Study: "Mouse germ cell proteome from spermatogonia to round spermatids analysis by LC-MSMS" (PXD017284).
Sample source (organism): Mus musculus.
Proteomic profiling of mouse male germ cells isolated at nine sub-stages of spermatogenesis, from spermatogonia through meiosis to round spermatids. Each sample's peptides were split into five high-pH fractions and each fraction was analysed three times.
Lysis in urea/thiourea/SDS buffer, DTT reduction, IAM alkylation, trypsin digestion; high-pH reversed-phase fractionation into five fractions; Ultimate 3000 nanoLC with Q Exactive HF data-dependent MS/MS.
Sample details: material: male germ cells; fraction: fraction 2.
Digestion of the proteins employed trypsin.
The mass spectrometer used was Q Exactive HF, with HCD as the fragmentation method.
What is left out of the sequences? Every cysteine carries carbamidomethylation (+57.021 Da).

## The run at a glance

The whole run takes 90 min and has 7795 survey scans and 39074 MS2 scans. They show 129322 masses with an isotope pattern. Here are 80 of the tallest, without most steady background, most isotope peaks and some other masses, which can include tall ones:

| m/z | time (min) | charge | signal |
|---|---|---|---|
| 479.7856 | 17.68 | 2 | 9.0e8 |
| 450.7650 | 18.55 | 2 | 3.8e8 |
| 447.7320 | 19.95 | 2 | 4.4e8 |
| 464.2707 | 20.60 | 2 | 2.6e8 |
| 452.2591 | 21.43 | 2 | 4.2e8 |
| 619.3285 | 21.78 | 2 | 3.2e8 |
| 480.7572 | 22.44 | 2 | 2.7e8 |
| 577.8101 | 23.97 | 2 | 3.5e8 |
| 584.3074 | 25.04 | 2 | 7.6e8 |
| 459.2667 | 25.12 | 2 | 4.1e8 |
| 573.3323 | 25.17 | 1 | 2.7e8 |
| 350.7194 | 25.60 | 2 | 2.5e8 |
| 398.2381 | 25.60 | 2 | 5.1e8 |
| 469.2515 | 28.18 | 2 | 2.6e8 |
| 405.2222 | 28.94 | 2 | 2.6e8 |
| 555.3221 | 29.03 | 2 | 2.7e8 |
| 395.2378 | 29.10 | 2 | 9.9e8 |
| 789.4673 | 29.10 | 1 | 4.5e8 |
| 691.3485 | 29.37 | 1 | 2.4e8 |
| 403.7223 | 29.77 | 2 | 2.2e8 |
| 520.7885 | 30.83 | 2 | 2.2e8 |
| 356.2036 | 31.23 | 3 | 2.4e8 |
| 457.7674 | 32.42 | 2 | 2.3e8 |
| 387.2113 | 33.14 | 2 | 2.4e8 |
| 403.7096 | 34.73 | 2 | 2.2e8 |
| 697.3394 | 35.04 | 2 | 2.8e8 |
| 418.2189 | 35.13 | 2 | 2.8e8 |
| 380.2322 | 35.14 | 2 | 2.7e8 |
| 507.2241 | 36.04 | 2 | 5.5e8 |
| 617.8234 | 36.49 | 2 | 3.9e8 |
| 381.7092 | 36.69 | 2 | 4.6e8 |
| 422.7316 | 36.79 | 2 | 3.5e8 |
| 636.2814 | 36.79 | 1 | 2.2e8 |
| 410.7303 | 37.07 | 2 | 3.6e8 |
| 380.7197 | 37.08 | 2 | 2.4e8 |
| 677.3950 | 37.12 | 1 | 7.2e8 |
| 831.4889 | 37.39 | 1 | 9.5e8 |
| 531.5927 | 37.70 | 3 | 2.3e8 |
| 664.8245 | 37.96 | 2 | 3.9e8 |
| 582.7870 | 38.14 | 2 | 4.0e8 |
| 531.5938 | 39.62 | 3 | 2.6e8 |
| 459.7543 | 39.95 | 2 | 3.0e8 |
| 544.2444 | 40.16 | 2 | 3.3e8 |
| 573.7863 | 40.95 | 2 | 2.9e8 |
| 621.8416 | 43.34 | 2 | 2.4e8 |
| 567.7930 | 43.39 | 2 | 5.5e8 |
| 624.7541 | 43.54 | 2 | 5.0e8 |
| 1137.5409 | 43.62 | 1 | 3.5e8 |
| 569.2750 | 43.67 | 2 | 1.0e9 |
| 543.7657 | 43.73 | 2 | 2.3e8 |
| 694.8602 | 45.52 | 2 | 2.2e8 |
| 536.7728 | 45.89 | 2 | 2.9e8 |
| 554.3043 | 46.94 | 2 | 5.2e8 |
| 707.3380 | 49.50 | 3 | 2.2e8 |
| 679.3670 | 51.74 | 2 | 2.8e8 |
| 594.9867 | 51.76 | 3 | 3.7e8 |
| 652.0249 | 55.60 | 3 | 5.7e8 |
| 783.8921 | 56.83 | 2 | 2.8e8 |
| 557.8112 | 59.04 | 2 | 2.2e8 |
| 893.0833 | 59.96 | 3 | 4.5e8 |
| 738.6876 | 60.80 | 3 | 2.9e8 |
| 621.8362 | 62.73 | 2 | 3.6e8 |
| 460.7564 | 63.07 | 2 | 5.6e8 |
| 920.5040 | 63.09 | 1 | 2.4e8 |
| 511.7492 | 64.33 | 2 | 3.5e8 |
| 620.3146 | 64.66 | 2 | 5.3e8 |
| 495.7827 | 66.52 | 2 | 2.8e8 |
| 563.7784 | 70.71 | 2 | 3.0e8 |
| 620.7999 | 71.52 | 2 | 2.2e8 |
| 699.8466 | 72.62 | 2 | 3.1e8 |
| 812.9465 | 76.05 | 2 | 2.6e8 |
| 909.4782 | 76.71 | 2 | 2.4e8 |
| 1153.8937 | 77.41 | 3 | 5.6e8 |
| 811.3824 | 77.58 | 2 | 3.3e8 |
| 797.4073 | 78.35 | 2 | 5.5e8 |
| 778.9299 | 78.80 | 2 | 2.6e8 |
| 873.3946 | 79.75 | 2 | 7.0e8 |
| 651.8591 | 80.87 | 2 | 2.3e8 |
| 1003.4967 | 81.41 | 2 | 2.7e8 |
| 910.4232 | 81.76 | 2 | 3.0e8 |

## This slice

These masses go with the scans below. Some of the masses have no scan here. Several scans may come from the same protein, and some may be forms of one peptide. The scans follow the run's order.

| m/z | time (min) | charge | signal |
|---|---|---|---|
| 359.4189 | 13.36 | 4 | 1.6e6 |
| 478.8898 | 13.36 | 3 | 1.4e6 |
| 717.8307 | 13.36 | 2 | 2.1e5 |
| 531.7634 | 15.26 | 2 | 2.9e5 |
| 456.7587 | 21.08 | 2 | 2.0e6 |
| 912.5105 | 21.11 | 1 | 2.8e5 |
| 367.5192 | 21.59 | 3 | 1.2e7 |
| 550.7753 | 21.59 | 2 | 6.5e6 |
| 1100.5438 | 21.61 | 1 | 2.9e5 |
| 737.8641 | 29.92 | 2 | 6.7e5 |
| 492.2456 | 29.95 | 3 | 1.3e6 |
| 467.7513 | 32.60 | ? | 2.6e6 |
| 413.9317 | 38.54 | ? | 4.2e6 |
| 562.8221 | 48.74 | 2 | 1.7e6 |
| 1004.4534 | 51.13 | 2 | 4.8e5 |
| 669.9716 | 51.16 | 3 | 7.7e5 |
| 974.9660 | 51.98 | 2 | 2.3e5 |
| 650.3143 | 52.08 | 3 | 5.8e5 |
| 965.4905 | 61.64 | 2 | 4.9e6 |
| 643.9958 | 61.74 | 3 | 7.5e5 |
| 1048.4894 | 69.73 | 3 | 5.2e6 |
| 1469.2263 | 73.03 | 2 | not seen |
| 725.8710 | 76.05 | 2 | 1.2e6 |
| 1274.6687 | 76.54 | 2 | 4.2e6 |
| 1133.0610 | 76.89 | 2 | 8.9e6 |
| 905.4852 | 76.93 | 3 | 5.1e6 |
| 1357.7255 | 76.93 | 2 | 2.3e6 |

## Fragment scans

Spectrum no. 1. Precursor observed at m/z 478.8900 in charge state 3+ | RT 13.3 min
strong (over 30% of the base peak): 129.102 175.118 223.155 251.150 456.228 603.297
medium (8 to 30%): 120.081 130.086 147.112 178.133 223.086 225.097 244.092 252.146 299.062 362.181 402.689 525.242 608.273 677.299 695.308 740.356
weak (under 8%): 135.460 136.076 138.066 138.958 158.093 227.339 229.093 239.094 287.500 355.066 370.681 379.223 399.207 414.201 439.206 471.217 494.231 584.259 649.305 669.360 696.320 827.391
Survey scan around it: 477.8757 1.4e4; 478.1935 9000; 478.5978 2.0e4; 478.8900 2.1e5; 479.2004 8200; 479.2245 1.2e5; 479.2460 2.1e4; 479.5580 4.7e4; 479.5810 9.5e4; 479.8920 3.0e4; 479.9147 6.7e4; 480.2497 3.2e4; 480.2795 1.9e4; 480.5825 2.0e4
Peak identities: {"175.118": "y1 +R", "399.207": "y3 +SH", "456.228": "y4 +G", "603.297": "y5 +F", "740.356": "y6 +H", "370.681": "y6(2+)", "827.391": "y7 +S", "414.201": "y7(2+)", "471.217": "y8(2+) +N", "649.305": "y11(2+) +LEN", "251.150": "b2 +HL", "494.231": "b4 +EN", "608.273": "b5 +N", "695.308": "b6 +S", "158.093": "y1-NH3", "439.206": "y4-NH3", "584.259": "y10-NH3(2+)", "362.181": "b3-H2O", "677.299": "b6-H2O", "223.155": "a2", "225.097": "int(SH)", "229.093": "int(NN)", "244.092": "int(EN)", "120.081": "imm. F"}
Call: HLENNSHFGSHR (99%)

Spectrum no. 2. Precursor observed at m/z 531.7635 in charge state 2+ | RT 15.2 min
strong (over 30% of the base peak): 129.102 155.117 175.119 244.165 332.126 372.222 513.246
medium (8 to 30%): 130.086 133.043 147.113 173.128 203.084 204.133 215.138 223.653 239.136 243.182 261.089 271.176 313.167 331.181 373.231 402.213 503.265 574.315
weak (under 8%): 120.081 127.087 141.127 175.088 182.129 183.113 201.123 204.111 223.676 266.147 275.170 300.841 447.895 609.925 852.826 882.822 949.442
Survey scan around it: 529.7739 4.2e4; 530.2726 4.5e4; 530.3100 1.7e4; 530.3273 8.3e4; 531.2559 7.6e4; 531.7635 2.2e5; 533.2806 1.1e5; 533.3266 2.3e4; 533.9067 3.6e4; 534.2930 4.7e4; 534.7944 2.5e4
Peak identities: {"147.113": "y1 +K", "204.133": "y2 +G", "275.170": "y3 +A", "372.222": "y4 +P", "574.315": "y6 +TT", "949.442": "y9 +SCQ", "201.123": "b2 +LS", "129.102": "y1-H2O", "130.086": "y1-NH3", "183.113": "b2-H2O", "173.128": "a2", "133.043": "imm. C(cam)"}
Call: LSCQTTPAGK (99%)

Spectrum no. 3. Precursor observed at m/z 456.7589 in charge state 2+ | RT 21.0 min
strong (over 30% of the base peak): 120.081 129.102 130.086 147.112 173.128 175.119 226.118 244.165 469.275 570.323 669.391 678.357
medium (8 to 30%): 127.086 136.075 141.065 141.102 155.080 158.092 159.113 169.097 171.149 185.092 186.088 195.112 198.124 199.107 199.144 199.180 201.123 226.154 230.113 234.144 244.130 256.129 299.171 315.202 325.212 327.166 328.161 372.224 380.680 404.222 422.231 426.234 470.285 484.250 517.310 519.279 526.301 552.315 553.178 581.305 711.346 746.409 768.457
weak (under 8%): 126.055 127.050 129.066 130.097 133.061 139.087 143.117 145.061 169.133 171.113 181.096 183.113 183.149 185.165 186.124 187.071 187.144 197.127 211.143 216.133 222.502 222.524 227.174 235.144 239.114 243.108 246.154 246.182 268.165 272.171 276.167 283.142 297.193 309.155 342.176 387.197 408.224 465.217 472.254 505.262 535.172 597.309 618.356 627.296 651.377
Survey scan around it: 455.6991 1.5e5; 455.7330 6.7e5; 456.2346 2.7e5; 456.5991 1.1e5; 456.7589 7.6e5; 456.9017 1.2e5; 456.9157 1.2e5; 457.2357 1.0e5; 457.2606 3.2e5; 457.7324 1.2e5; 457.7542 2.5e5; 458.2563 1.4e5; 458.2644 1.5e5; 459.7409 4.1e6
Peak identities: {"147.112": "y1 +K", "244.165": "y2 +P", "315.202": "y3 +A", "372.224": "y4 +G", "469.275": "y5 +P", "235.144": "y5(2+)", "570.323": "y6 +T", "669.391": "y7 +V", "768.457": "y8 +V", "145.061": "b2 +GS", "244.130": "b3 +V", "129.102": "y1-H2O", "130.086": "y1-NH3", "226.154": "y2-H2O", "297.193": "y3-H2O", "552.315": "y6-H2O", "651.377": "y7-H2O", "127.050": "b2-H2O", "226.118": "b3-H2O", "426.234": "b5-H2O", "216.133": "a3", "256.129": "int(TPG)", "327.166": "int(TPGA)"}
Call: GSVVTPGAPK (99%)
Further peaks fit a co-eluting peptide: LLAQQHPPPPDR, 3+, precursor 456.92. Ions: y1 175.119, b2 227.174, y3 387.197, y4 484.250, y5 581.305, y6 678.357

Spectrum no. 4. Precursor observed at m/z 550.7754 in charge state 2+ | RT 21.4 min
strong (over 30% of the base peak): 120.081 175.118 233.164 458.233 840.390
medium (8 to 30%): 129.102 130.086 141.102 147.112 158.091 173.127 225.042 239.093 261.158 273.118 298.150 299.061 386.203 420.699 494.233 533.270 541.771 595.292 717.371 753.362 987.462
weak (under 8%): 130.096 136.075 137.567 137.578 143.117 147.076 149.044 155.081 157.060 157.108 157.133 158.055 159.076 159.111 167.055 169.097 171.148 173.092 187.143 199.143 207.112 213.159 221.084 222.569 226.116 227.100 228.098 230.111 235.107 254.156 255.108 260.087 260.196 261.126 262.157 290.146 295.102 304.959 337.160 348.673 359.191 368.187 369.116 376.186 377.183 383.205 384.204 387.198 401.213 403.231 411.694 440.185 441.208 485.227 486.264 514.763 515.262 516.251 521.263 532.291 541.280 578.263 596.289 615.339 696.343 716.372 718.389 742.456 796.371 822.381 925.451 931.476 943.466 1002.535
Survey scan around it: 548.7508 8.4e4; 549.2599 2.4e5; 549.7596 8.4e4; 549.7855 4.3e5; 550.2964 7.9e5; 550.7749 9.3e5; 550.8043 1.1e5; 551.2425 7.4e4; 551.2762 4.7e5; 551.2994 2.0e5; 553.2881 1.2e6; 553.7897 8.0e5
Peak identities: {"175.118": "y1 +R", "401.213": "y3 +PE", "458.233": "y4 +G", "595.292": "y5 +H", "298.150": "y5(2+)", "696.343": "y6 +T", "348.673": "y6(2+)", "753.362": "y7 +G", "377.183": "y7(2+)", "840.390": "y8 +S", "420.699": "y8(2+)", "987.462": "y9 +F", "494.233": "y9(2+)", "261.158": "b2 +LF", "157.108": "y1-H2O", "158.091": "y1-NH3", "383.205": "y3-H2O", "441.208": "y4-NH3", "578.263": "y5-NH3", "822.381": "y8-H2O", "411.694": "y8-H2O(2+)", "485.227": "y9-H2O(2+)", "387.198": "b4-H2O", "233.164": "a2", "541.771": "parent-H2O(2+)", "155.081": "int(GP)", "159.076": "int(GT)", "207.112": "int(FS-CO)", "227.100": "int(PE)", "235.107": "int(FS)", "120.081": "imm. F"}
Call: LFSGTHGPER (99%)

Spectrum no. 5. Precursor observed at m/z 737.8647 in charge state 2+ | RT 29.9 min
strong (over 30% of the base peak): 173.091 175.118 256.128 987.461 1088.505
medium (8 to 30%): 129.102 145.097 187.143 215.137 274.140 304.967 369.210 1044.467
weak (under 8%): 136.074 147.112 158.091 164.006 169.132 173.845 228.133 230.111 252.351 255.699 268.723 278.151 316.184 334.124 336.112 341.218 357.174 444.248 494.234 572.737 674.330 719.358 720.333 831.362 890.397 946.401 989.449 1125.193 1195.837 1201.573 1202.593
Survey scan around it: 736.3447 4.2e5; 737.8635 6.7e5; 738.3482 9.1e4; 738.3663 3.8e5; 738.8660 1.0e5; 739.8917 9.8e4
Peak identities: {"175.118": "y1 +R", "674.330": "y5", "890.397": "y7 +SE", "987.461": "y8 +P", "494.234": "y8(2+)", "1088.505": "y9 +T", "173.091": "b2 +TA", "274.140": "b3 +T", "158.091": "y1-NH3", "256.128": "b3-H2O", "369.210": "b4-H2O", "145.097": "a2", "187.143": "int(TI-CO)", "215.137": "int(TI)", "316.184": "int(TIT)"}
Call: TATITPSENTHFR (99%)

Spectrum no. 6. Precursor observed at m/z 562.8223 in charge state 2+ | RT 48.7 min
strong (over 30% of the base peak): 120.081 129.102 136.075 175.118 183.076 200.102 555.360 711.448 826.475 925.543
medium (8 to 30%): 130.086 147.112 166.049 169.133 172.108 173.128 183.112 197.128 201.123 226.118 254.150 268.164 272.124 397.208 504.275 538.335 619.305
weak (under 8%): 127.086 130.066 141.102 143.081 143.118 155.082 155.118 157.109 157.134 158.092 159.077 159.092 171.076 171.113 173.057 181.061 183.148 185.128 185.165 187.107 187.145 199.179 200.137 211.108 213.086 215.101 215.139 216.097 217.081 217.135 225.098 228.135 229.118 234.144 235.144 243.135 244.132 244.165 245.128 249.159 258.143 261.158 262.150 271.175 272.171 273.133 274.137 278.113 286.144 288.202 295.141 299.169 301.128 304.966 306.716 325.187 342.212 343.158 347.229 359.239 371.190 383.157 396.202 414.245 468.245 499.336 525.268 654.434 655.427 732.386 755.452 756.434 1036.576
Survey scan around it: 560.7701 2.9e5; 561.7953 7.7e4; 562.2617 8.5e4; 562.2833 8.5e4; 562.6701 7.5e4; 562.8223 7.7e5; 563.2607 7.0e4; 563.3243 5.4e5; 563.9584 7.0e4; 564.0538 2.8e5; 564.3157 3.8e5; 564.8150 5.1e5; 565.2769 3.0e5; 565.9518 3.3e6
Peak identities: {"175.118": "y1 +R", "288.202": "y2 +L", "359.239": "y3 +A", "555.360": "y5 +PV", "654.434": "y6 +V", "711.448": "y7 +G", "826.475": "y8 +D", "925.543": "y9 +V", "200.102": "b2 +AQ", "299.169": "b3 +V", "157.109": "y1-H2O", "158.092": "y1-NH3", "342.212": "y3-NH3", "538.335": "y5-NH3", "1036.576": "y10-NH3", "183.076": "b2-NH3", "172.108": "a2", "271.175": "a3", "143.118": "int(VA-CO)", "157.134": "int(AL-CO)", "169.133": "int(VP-CO)", "171.113": "int(VA)", "173.057": "int(DG)", "185.128": "int(AL)", "187.107": "int(VD-CO)", "197.128": "int(VP)", "200.137": "int(QV-CO)", "215.101": "int(VD)", "228.135": "int(QV)", "254.150": "int(GVP)", "268.164": "int(PVA)", "272.124": "int(VDG)", "343.158": "int(QVD)", "371.190": "int(VDGV)"}
Call: AQVDGVPVALR (99%)

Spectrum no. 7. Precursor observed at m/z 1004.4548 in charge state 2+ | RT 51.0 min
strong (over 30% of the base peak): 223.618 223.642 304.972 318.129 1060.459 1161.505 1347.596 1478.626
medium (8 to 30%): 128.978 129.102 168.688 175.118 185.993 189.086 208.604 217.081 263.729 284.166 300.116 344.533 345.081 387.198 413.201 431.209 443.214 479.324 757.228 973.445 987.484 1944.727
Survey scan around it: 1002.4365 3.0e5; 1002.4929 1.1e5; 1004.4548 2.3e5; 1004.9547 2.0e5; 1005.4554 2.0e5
Peak identities: {"973.445": "y9", "1060.459": "y10 +S", "1161.505": "y11 +T", "1347.596": "y12 +W", "1478.626": "y13 +M", "217.081": "b2 +TD", "318.129": "b3 +T", "431.209": "b4 +L", "129.102": "y1-H2O", "300.116": "b3-H2O", "413.201": "b4-H2O", "189.086": "a2"}
Call: TDTLVMWTSGSSQNDTHK (90%)

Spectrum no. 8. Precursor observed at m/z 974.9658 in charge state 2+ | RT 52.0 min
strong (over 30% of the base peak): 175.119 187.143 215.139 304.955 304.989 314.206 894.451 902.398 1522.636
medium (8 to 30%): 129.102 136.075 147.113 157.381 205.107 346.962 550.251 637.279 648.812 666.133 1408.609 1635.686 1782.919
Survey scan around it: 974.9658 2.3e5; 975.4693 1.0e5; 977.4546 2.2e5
Peak identities: {"175.119": "y1 +R", "550.251": "y5", "637.279": "y6 +S", "902.398": "y9 +GAH", "1408.609": "y13", "1522.636": "y14 +N", "215.139": "b2 +TL", "314.206": "b3 +V", "187.143": "a2"}
Call: TLVLNFETEGAHSSSNSR (90%)

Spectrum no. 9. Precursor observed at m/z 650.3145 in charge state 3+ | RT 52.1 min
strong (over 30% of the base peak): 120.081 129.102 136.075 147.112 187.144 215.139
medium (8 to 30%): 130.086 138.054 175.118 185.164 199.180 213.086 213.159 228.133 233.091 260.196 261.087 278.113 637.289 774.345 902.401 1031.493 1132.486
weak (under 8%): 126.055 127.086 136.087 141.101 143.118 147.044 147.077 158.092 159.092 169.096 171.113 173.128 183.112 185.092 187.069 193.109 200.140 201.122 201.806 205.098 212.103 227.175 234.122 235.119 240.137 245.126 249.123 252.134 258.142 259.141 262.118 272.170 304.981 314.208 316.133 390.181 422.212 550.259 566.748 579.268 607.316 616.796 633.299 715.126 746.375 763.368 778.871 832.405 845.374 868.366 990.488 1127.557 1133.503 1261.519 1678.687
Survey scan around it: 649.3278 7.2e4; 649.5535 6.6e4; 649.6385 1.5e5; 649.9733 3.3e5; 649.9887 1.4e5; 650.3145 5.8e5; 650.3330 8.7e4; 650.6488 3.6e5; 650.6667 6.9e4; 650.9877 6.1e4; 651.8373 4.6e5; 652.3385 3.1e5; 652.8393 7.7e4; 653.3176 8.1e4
Same neutral mass as scan 8, at another charge and at about the same time. Recurring here: scan 8's b2, b3, y1, y5, y6 and y9.
Peak identities: {"175.118": "y1 +R", "550.259": "y5", "637.289": "y6 +S", "774.345": "y7 +H", "845.374": "y8 +A", "902.401": "y9 +G", "1132.486": "y11 +TE", "566.748": "y11(2+)", "1261.519": "y12 +E", "215.139": "b2 +TL", "314.208": "b3 +V", "158.092": "y1-NH3", "245.126": "y2-NH3", "778.871": "b15-NH3(2+)", "187.144": "a2", "120.081": "imm. F"}
Call: TLVLNFETEGAHSSSNSR (99%)

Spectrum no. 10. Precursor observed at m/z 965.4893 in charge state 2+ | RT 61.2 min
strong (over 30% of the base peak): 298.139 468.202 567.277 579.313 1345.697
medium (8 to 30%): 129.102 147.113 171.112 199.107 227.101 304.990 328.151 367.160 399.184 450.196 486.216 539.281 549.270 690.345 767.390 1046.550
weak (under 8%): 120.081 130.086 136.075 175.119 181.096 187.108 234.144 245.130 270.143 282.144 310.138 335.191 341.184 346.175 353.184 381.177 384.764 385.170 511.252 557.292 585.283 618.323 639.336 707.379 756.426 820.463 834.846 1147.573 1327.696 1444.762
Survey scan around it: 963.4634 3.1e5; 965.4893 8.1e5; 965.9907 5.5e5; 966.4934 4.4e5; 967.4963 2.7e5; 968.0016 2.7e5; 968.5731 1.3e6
Peak identities: {"147.113": "y1 +K", "234.144": "y2 +S", "335.191": "y3 +T", "579.313": "y5 +PF", "707.379": "y6 +Q", "820.463": "y7 +L", "1046.550": "y9 +PE", "1345.697": "y12 +PTT", "1444.762": "y13 +V", "199.107": "b2 +TP", "328.151": "b3 +E", "399.184": "b4 +A", "486.216": "b5 +S", "585.283": "b6 +V", "129.102": "y1-H2O", "130.086": "y1-NH3", "690.345": "y6-NH3", "1327.696": "y12-H2O", "181.096": "b2-H2O", "310.138": "b3-H2O", "381.177": "b4-H2O", "468.202": "b5-H2O", "567.277": "b6-H2O", "171.112": "a2", "557.292": "a6", "187.108": "int(SV)", "227.101": "int(PE)", "245.130": "int(PF)", "298.139": "int(PEA)", "346.175": "int(PFT)", "385.170": "int(PEAS)", "639.336": "int(PTTPEL)", "120.081": "imm. F"}
Call: TPEASVPTTPELQPFTSK (99%)

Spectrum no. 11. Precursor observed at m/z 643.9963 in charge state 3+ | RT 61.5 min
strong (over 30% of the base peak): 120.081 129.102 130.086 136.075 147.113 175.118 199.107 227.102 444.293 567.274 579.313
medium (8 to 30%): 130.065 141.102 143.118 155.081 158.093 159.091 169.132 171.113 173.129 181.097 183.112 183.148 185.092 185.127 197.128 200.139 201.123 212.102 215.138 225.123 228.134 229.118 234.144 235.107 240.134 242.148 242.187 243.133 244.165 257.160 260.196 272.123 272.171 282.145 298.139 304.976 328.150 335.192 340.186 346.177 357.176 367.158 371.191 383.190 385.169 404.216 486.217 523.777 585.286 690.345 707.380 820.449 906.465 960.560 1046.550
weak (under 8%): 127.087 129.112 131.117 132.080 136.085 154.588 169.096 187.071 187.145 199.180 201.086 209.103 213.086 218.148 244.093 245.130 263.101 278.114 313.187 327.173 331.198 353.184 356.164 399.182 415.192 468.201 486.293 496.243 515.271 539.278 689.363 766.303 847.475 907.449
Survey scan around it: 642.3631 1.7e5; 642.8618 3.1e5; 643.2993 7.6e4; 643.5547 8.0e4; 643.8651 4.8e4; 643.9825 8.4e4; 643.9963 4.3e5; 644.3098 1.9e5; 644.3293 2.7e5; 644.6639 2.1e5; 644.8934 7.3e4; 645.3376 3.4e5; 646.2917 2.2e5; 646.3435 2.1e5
The same neutral mass as scan 10, in a different charge state and at about the same time. The peaks in common include that scan's b5, b6, y1, y2, y3, y5, y7 and y9.
Peak identities: {"147.113": "y1 +K", "234.144": "y2 +S", "335.192": "y3 +T", "579.313": "y5 +PF", "820.449": "y7 +LQ", "1046.550": "y9 +PE", "523.777": "y9(2+)", "199.107": "b2 +TP", "328.150": "b3 +E", "399.182": "b4 +A", "486.217": "b5 +S", "585.286": "b6 +V", "129.102": "y1-H2O", "130.086": "y1-NH3", "689.363": "y6-H2O", "690.345": "y6-NH3", "515.271": "y9-NH3(2+)", "906.465": "y17-NH3(2+)", "181.097": "b2-H2O", "468.201": "b5-H2O", "567.274": "b6-H2O", "171.113": "a2", "371.191": "a4", "298.139": "int(PEA)", "340.186": "int(PEL)", "346.177": "int(PFT)", "385.169": "int(PEAS)", "120.081": "imm. F"}
Call: TPEASVPTTPELQPFTSK (99%)

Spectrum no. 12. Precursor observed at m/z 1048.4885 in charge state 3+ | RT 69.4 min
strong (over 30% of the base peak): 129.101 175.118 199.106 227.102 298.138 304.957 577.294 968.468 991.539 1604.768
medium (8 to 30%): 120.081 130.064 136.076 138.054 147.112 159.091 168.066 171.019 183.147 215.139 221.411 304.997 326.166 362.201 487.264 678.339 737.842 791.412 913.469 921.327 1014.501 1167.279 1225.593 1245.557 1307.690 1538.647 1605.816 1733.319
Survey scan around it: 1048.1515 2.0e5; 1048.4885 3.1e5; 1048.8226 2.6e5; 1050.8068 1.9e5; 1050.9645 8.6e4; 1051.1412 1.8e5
Peak identities: {"147.112": "y1 +K", "362.201": "y3 +SQ", "577.294": "y5 +SQ", "678.339": "y6 +T", "791.412": "y7 +L", "991.539": "y9 +SL", "1307.690": "y12 +STQ", "1538.647": "b14", "129.101": "y1-H2O", "487.264": "y9-H2O(2+)", "298.138": "int(PEA)", "120.081": "imm. F"}
Call: GDPEPPDHCLFSSVPEASTQSLLTSQSQK at M+1 (90%)

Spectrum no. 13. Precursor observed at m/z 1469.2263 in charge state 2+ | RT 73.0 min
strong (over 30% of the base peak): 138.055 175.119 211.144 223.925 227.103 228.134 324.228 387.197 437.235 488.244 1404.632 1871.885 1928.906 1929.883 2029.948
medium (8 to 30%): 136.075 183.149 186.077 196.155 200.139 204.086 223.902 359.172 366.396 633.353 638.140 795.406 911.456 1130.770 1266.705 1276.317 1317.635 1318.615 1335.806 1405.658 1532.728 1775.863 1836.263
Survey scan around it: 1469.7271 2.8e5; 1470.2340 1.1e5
Peak identities: {"175.119": "y1 +R", "387.197": "y3 +PD", "488.244": "y4 +T", "1317.635": "y12", "1404.632": "y13 +S", "1532.728": "y14 +Q", "1871.885": "y17 +PEI", "1928.906": "y18 +G", "2029.948": "y19 +T", "228.134": "b2 +VQ", "359.172": "b3 +M", "795.406": "b7", "200.139": "a2", "183.149": "int(PL-CO)", "211.144": "int(PL)", "227.103": "int(PE)", "324.228": "int(PLL)", "437.235": "int(PEPL)"}
Call: VQMPEPLLTGPEIQSPTSTEQSVTPDR (90%)

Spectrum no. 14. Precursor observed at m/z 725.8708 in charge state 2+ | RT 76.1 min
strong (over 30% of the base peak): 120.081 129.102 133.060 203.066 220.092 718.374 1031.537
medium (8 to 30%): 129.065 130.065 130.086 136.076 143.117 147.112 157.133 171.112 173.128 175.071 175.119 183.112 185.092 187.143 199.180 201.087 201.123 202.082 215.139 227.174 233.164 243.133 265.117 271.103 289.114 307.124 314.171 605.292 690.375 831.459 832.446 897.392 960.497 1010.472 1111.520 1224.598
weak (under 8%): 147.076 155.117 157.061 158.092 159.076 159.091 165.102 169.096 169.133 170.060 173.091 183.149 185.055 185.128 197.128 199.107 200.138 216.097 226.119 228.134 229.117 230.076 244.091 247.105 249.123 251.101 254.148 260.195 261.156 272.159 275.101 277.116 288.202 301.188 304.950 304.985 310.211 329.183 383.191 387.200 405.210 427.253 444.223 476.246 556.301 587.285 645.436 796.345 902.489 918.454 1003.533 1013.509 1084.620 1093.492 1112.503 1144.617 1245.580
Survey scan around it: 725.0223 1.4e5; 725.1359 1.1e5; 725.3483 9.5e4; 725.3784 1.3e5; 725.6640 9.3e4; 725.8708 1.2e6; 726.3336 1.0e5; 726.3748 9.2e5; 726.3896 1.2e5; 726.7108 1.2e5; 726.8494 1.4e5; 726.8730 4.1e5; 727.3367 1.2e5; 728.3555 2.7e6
Peak identities: {"133.060": "y1 +N", "220.092": "y2 +S", "307.124": "y3 +S", "405.210": "b3 +KFE", "476.246": "b4 +A", "605.292": "b5 +E", "718.374": "b6 +I", "831.459": "b7 +L", "960.497": "b8 +E", "1031.537": "b9 +A", "1144.617": "b10 +I", "202.082": "y2-H2O", "203.066": "y2-NH3", "289.114": "y3-H2O", "387.200": "b3-H2O", "587.285": "b5-H2O", "690.375": "a6", "147.076": "int(SS-CO)", "157.061": "int(SS-H2O)", "157.133": "int(AI-CO)", "173.091": "int(EA-CO)", "173.128": "int(IS-CO)", "175.071": "int(SS)", "183.112": "int(IS-H2O)", "185.128": "int(AI)", "199.180": "int(IL-CO)", "201.087": "int(EA)", "201.123": "int(IS)", "215.139": "int(EI-CO)", "227.174": "int(IL)", "243.133": "int(EI)", "249.123": "int(FE-CO)", "254.148": "int(AIS-H2O)", "272.159": "int(AIS)", "277.116": "int(FE)", "314.171": "int(AEI)", "427.253": "int(AEIL)", "120.081": "imm. F"}
Call: KFEAEILEAISSN (99%)

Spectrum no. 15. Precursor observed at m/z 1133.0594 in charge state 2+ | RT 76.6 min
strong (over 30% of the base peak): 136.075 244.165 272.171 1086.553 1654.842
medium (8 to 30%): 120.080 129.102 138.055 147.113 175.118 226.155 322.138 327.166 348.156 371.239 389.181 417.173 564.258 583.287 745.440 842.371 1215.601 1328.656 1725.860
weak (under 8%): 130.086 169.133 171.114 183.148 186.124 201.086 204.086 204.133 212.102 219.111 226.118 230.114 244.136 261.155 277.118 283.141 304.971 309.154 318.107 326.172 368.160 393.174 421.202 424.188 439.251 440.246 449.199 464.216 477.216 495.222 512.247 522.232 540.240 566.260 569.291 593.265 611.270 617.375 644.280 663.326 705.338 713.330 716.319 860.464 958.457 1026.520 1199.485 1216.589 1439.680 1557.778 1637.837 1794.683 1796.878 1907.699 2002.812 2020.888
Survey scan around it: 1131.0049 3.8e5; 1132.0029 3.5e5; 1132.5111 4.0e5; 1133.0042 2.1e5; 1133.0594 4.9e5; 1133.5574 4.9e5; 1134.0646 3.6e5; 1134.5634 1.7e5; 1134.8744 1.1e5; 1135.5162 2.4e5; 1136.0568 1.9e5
Peak identities: {"175.118": "y1 +R", "272.171": "y2 +P", "371.239": "y3 +V", "617.375": "y5 +FV", "745.440": "y6 +Q", "860.464": "y7 +D", "1086.553": "y9 +PE", "1215.601": "y10 +E", "1557.778": "y13 +TQL", "1654.842": "y14 +P", "1725.860": "y15 +A", "322.138": "b3 +TGY", "540.240": "b5 +FA", "611.270": "b6 +A", "1637.837": "y14-NH3", "522.232": "b5-H2O", "593.265": "b6-H2O", "512.247": "a5", "583.287": "a6", "212.102": "int(TQ-H2O)", "219.111": "int(FA)", "230.114": "int(TQ)", "309.154": "int(PTQ-H2O)", "327.166": "int(PTQ)", "368.160": "int(GYF)", "440.246": "int(PTQL)", "569.291": "int(PTQLE)", "716.319": "int(PEDQFV)", "120.080": "imm. F", "136.075": "imm. Y"}
Call: TGYFAAPTQLEPEDQFVVPR (98%)

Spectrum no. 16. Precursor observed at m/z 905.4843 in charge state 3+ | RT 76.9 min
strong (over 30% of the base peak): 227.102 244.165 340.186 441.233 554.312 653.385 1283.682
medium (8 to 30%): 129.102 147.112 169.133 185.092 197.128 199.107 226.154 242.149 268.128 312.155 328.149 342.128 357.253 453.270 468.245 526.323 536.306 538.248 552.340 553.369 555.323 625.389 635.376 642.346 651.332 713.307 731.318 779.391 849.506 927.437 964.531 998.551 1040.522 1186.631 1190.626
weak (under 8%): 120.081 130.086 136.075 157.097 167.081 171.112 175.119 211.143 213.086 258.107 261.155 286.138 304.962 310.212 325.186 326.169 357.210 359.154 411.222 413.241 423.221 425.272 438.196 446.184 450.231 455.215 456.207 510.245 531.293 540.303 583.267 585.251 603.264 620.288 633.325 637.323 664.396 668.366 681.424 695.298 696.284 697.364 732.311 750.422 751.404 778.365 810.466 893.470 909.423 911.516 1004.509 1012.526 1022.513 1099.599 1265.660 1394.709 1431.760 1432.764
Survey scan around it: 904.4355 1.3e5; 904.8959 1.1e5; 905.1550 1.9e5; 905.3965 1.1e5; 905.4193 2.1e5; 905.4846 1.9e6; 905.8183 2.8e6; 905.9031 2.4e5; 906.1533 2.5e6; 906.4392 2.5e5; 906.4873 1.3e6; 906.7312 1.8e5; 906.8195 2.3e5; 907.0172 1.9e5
Peak identities: {"147.112": "y1 +K", "244.165": "y2 +P", "553.369": "y5 +PVI", "681.424": "y6 +Q", "810.466": "y7 +E", "911.516": "y8 +T", "998.551": "y9 +S", "1099.599": "y10 +T", "1186.631": "y11 +S", "1283.682": "y12 +P", "642.346": "y12(2+)", "199.107": "b2 +TP", "328.149": "b3 +E", "441.233": "b4 +L", "554.312": "b5 +I", "653.385": "b6 +V", "849.506": "b8 +PV", "964.531": "b9 +D", "1190.626": "b11 +PE", "1431.760": "b13 +LQ", "129.102": "y1-H2O", "130.086": "y1-NH3", "226.154": "y2-H2O", "664.396": "y6-NH3", "1265.660": "y12-H2O", "1394.709": "y13-NH3", "697.364": "y13-H2O(2+)", "423.221": "b4-H2O", "536.306": "b5-H2O", "635.376": "b6-H2O", "171.112": "a2", "413.241": "a4", "526.323": "a5", "625.389": "a6", "157.097": "int(PS-CO)", "167.081": "int(PS-H2O)", "169.133": "int(VP-CO)", "185.092": "int(PS)", "197.128": "int(VP)", "211.143": "int(IP)", "213.086": "int(DP)", "227.102": "int(PE)", "242.149": "int(LQ)", "258.107": "int(EQ)", "268.128": "int(PST-H2O)", "286.138": "int(PST)", "310.212": "int(IVP)", "312.155": "int(PVD)", "325.186": "int(QPV)", "340.186": "int(PEL)", "342.128": "int(DPE)", "359.154": "int(TEQ)", "411.222": "int(VPVD)", "446.184": "int(STEQ)", "453.270": "int(PELI)", "455.215": "int(DPEL)", "456.207": "int(TEQP)", "468.245": "int(PELQ)", "538.248": "int(PVDPE)", "552.340": "int(PELIV)", "603.264": "int(PSTSTE)", "651.332": "int(PVDPEL)", "1432.764": "b13 M+1"}
Call: TPELIVPVDPELQPSTSTEQPVIPK (99%)

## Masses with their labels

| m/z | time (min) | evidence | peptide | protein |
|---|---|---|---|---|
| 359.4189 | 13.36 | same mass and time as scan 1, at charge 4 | HLENNSHFGSHR | Dhx9 |
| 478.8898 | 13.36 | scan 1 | HLENNSHFGSHR | Dhx9 |
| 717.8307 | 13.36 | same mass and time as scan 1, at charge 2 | HLENNSHFGSHR | Dhx9 |
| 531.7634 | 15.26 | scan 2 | LSCQTTPAGK | Mdc1 |
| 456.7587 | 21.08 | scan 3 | GSVVTPGAPK | Znf318 |
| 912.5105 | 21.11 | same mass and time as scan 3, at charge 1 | GSVVTPGAPK | Znf318 |
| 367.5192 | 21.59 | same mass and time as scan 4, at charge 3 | LFSGTHGPER | Mdc1 |
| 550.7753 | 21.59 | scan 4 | LFSGTHGPER | Mdc1 |
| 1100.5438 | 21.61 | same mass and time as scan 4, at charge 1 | LFSGTHGPER | Mdc1 |
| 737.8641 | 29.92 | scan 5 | TATITPSENTHFR | Lpin2 |
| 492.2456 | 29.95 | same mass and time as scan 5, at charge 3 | TATITPSENTHFR | Lpin2 |
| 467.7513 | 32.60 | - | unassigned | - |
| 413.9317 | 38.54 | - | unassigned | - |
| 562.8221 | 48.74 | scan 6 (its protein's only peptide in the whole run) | AQVDGVPVALR | Ap5b1 (rests on one peptide) |
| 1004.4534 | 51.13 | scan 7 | TDTLVMWTSGSSQNDTHK | Znf318 |
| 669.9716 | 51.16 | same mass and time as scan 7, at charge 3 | TDTLVMWTSGSSQNDTHK | Znf318 |
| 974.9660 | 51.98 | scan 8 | TLVLNFETEGAHSSSNSR | Znf318 |
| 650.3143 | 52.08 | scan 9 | TLVLNFETEGAHSSSNSR | Znf318 |
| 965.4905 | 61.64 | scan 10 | TPEASVPTTPELQPFTSK | Mdc1 |
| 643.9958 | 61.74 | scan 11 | TPEASVPTTPELQPFTSK | Mdc1 |
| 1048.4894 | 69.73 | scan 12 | GDPEPPDHCLFSSVPEASTQSLLTSQSQK at M+1 | Mdc1 |
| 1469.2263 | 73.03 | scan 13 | VQMPEPLLTGPEIQSPTSTEQSVTPDR | Mdc1 |
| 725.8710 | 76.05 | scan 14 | KFEAEILEAISSN | Dhx9 |
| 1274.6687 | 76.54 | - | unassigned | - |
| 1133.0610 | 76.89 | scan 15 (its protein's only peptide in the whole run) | TGYFAAPTQLEPEDQFVVPR | Phlpp2 (rests on one peptide) |
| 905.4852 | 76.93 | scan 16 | TPELIVPVDPELQPSTSTEQPVIPK | Mdc1 |
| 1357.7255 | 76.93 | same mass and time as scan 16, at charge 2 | TPELIVPVDPELQPSTSTEQPVIPK | Mdc1 |

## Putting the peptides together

- Scans 1 and 14: 2 peptides of ATP-dependent RNA helicase A (Dhx9, O70133). These scans cover residues 394-406 and 671-682 of its 1380 residues.
- Scans 2, 4, 10, 11, 12, 13 and 16: 6 peptides of Mediator of DNA damage checkpoint protein 1 (Mdc1, Q5PSV9). These scans cover residues 36-45, 938-947, 951-979, 1056-1080, 1090-1116 and 1290-1307 of its 1707 residues.
- Scans 3, 7, 8 and 9: 3 peptides of Zinc finger protein 318 (Znf318, Q99PP2). These scans cover residues 1313-1322, 1720-1737 and 2031-2048 of its 2237 residues.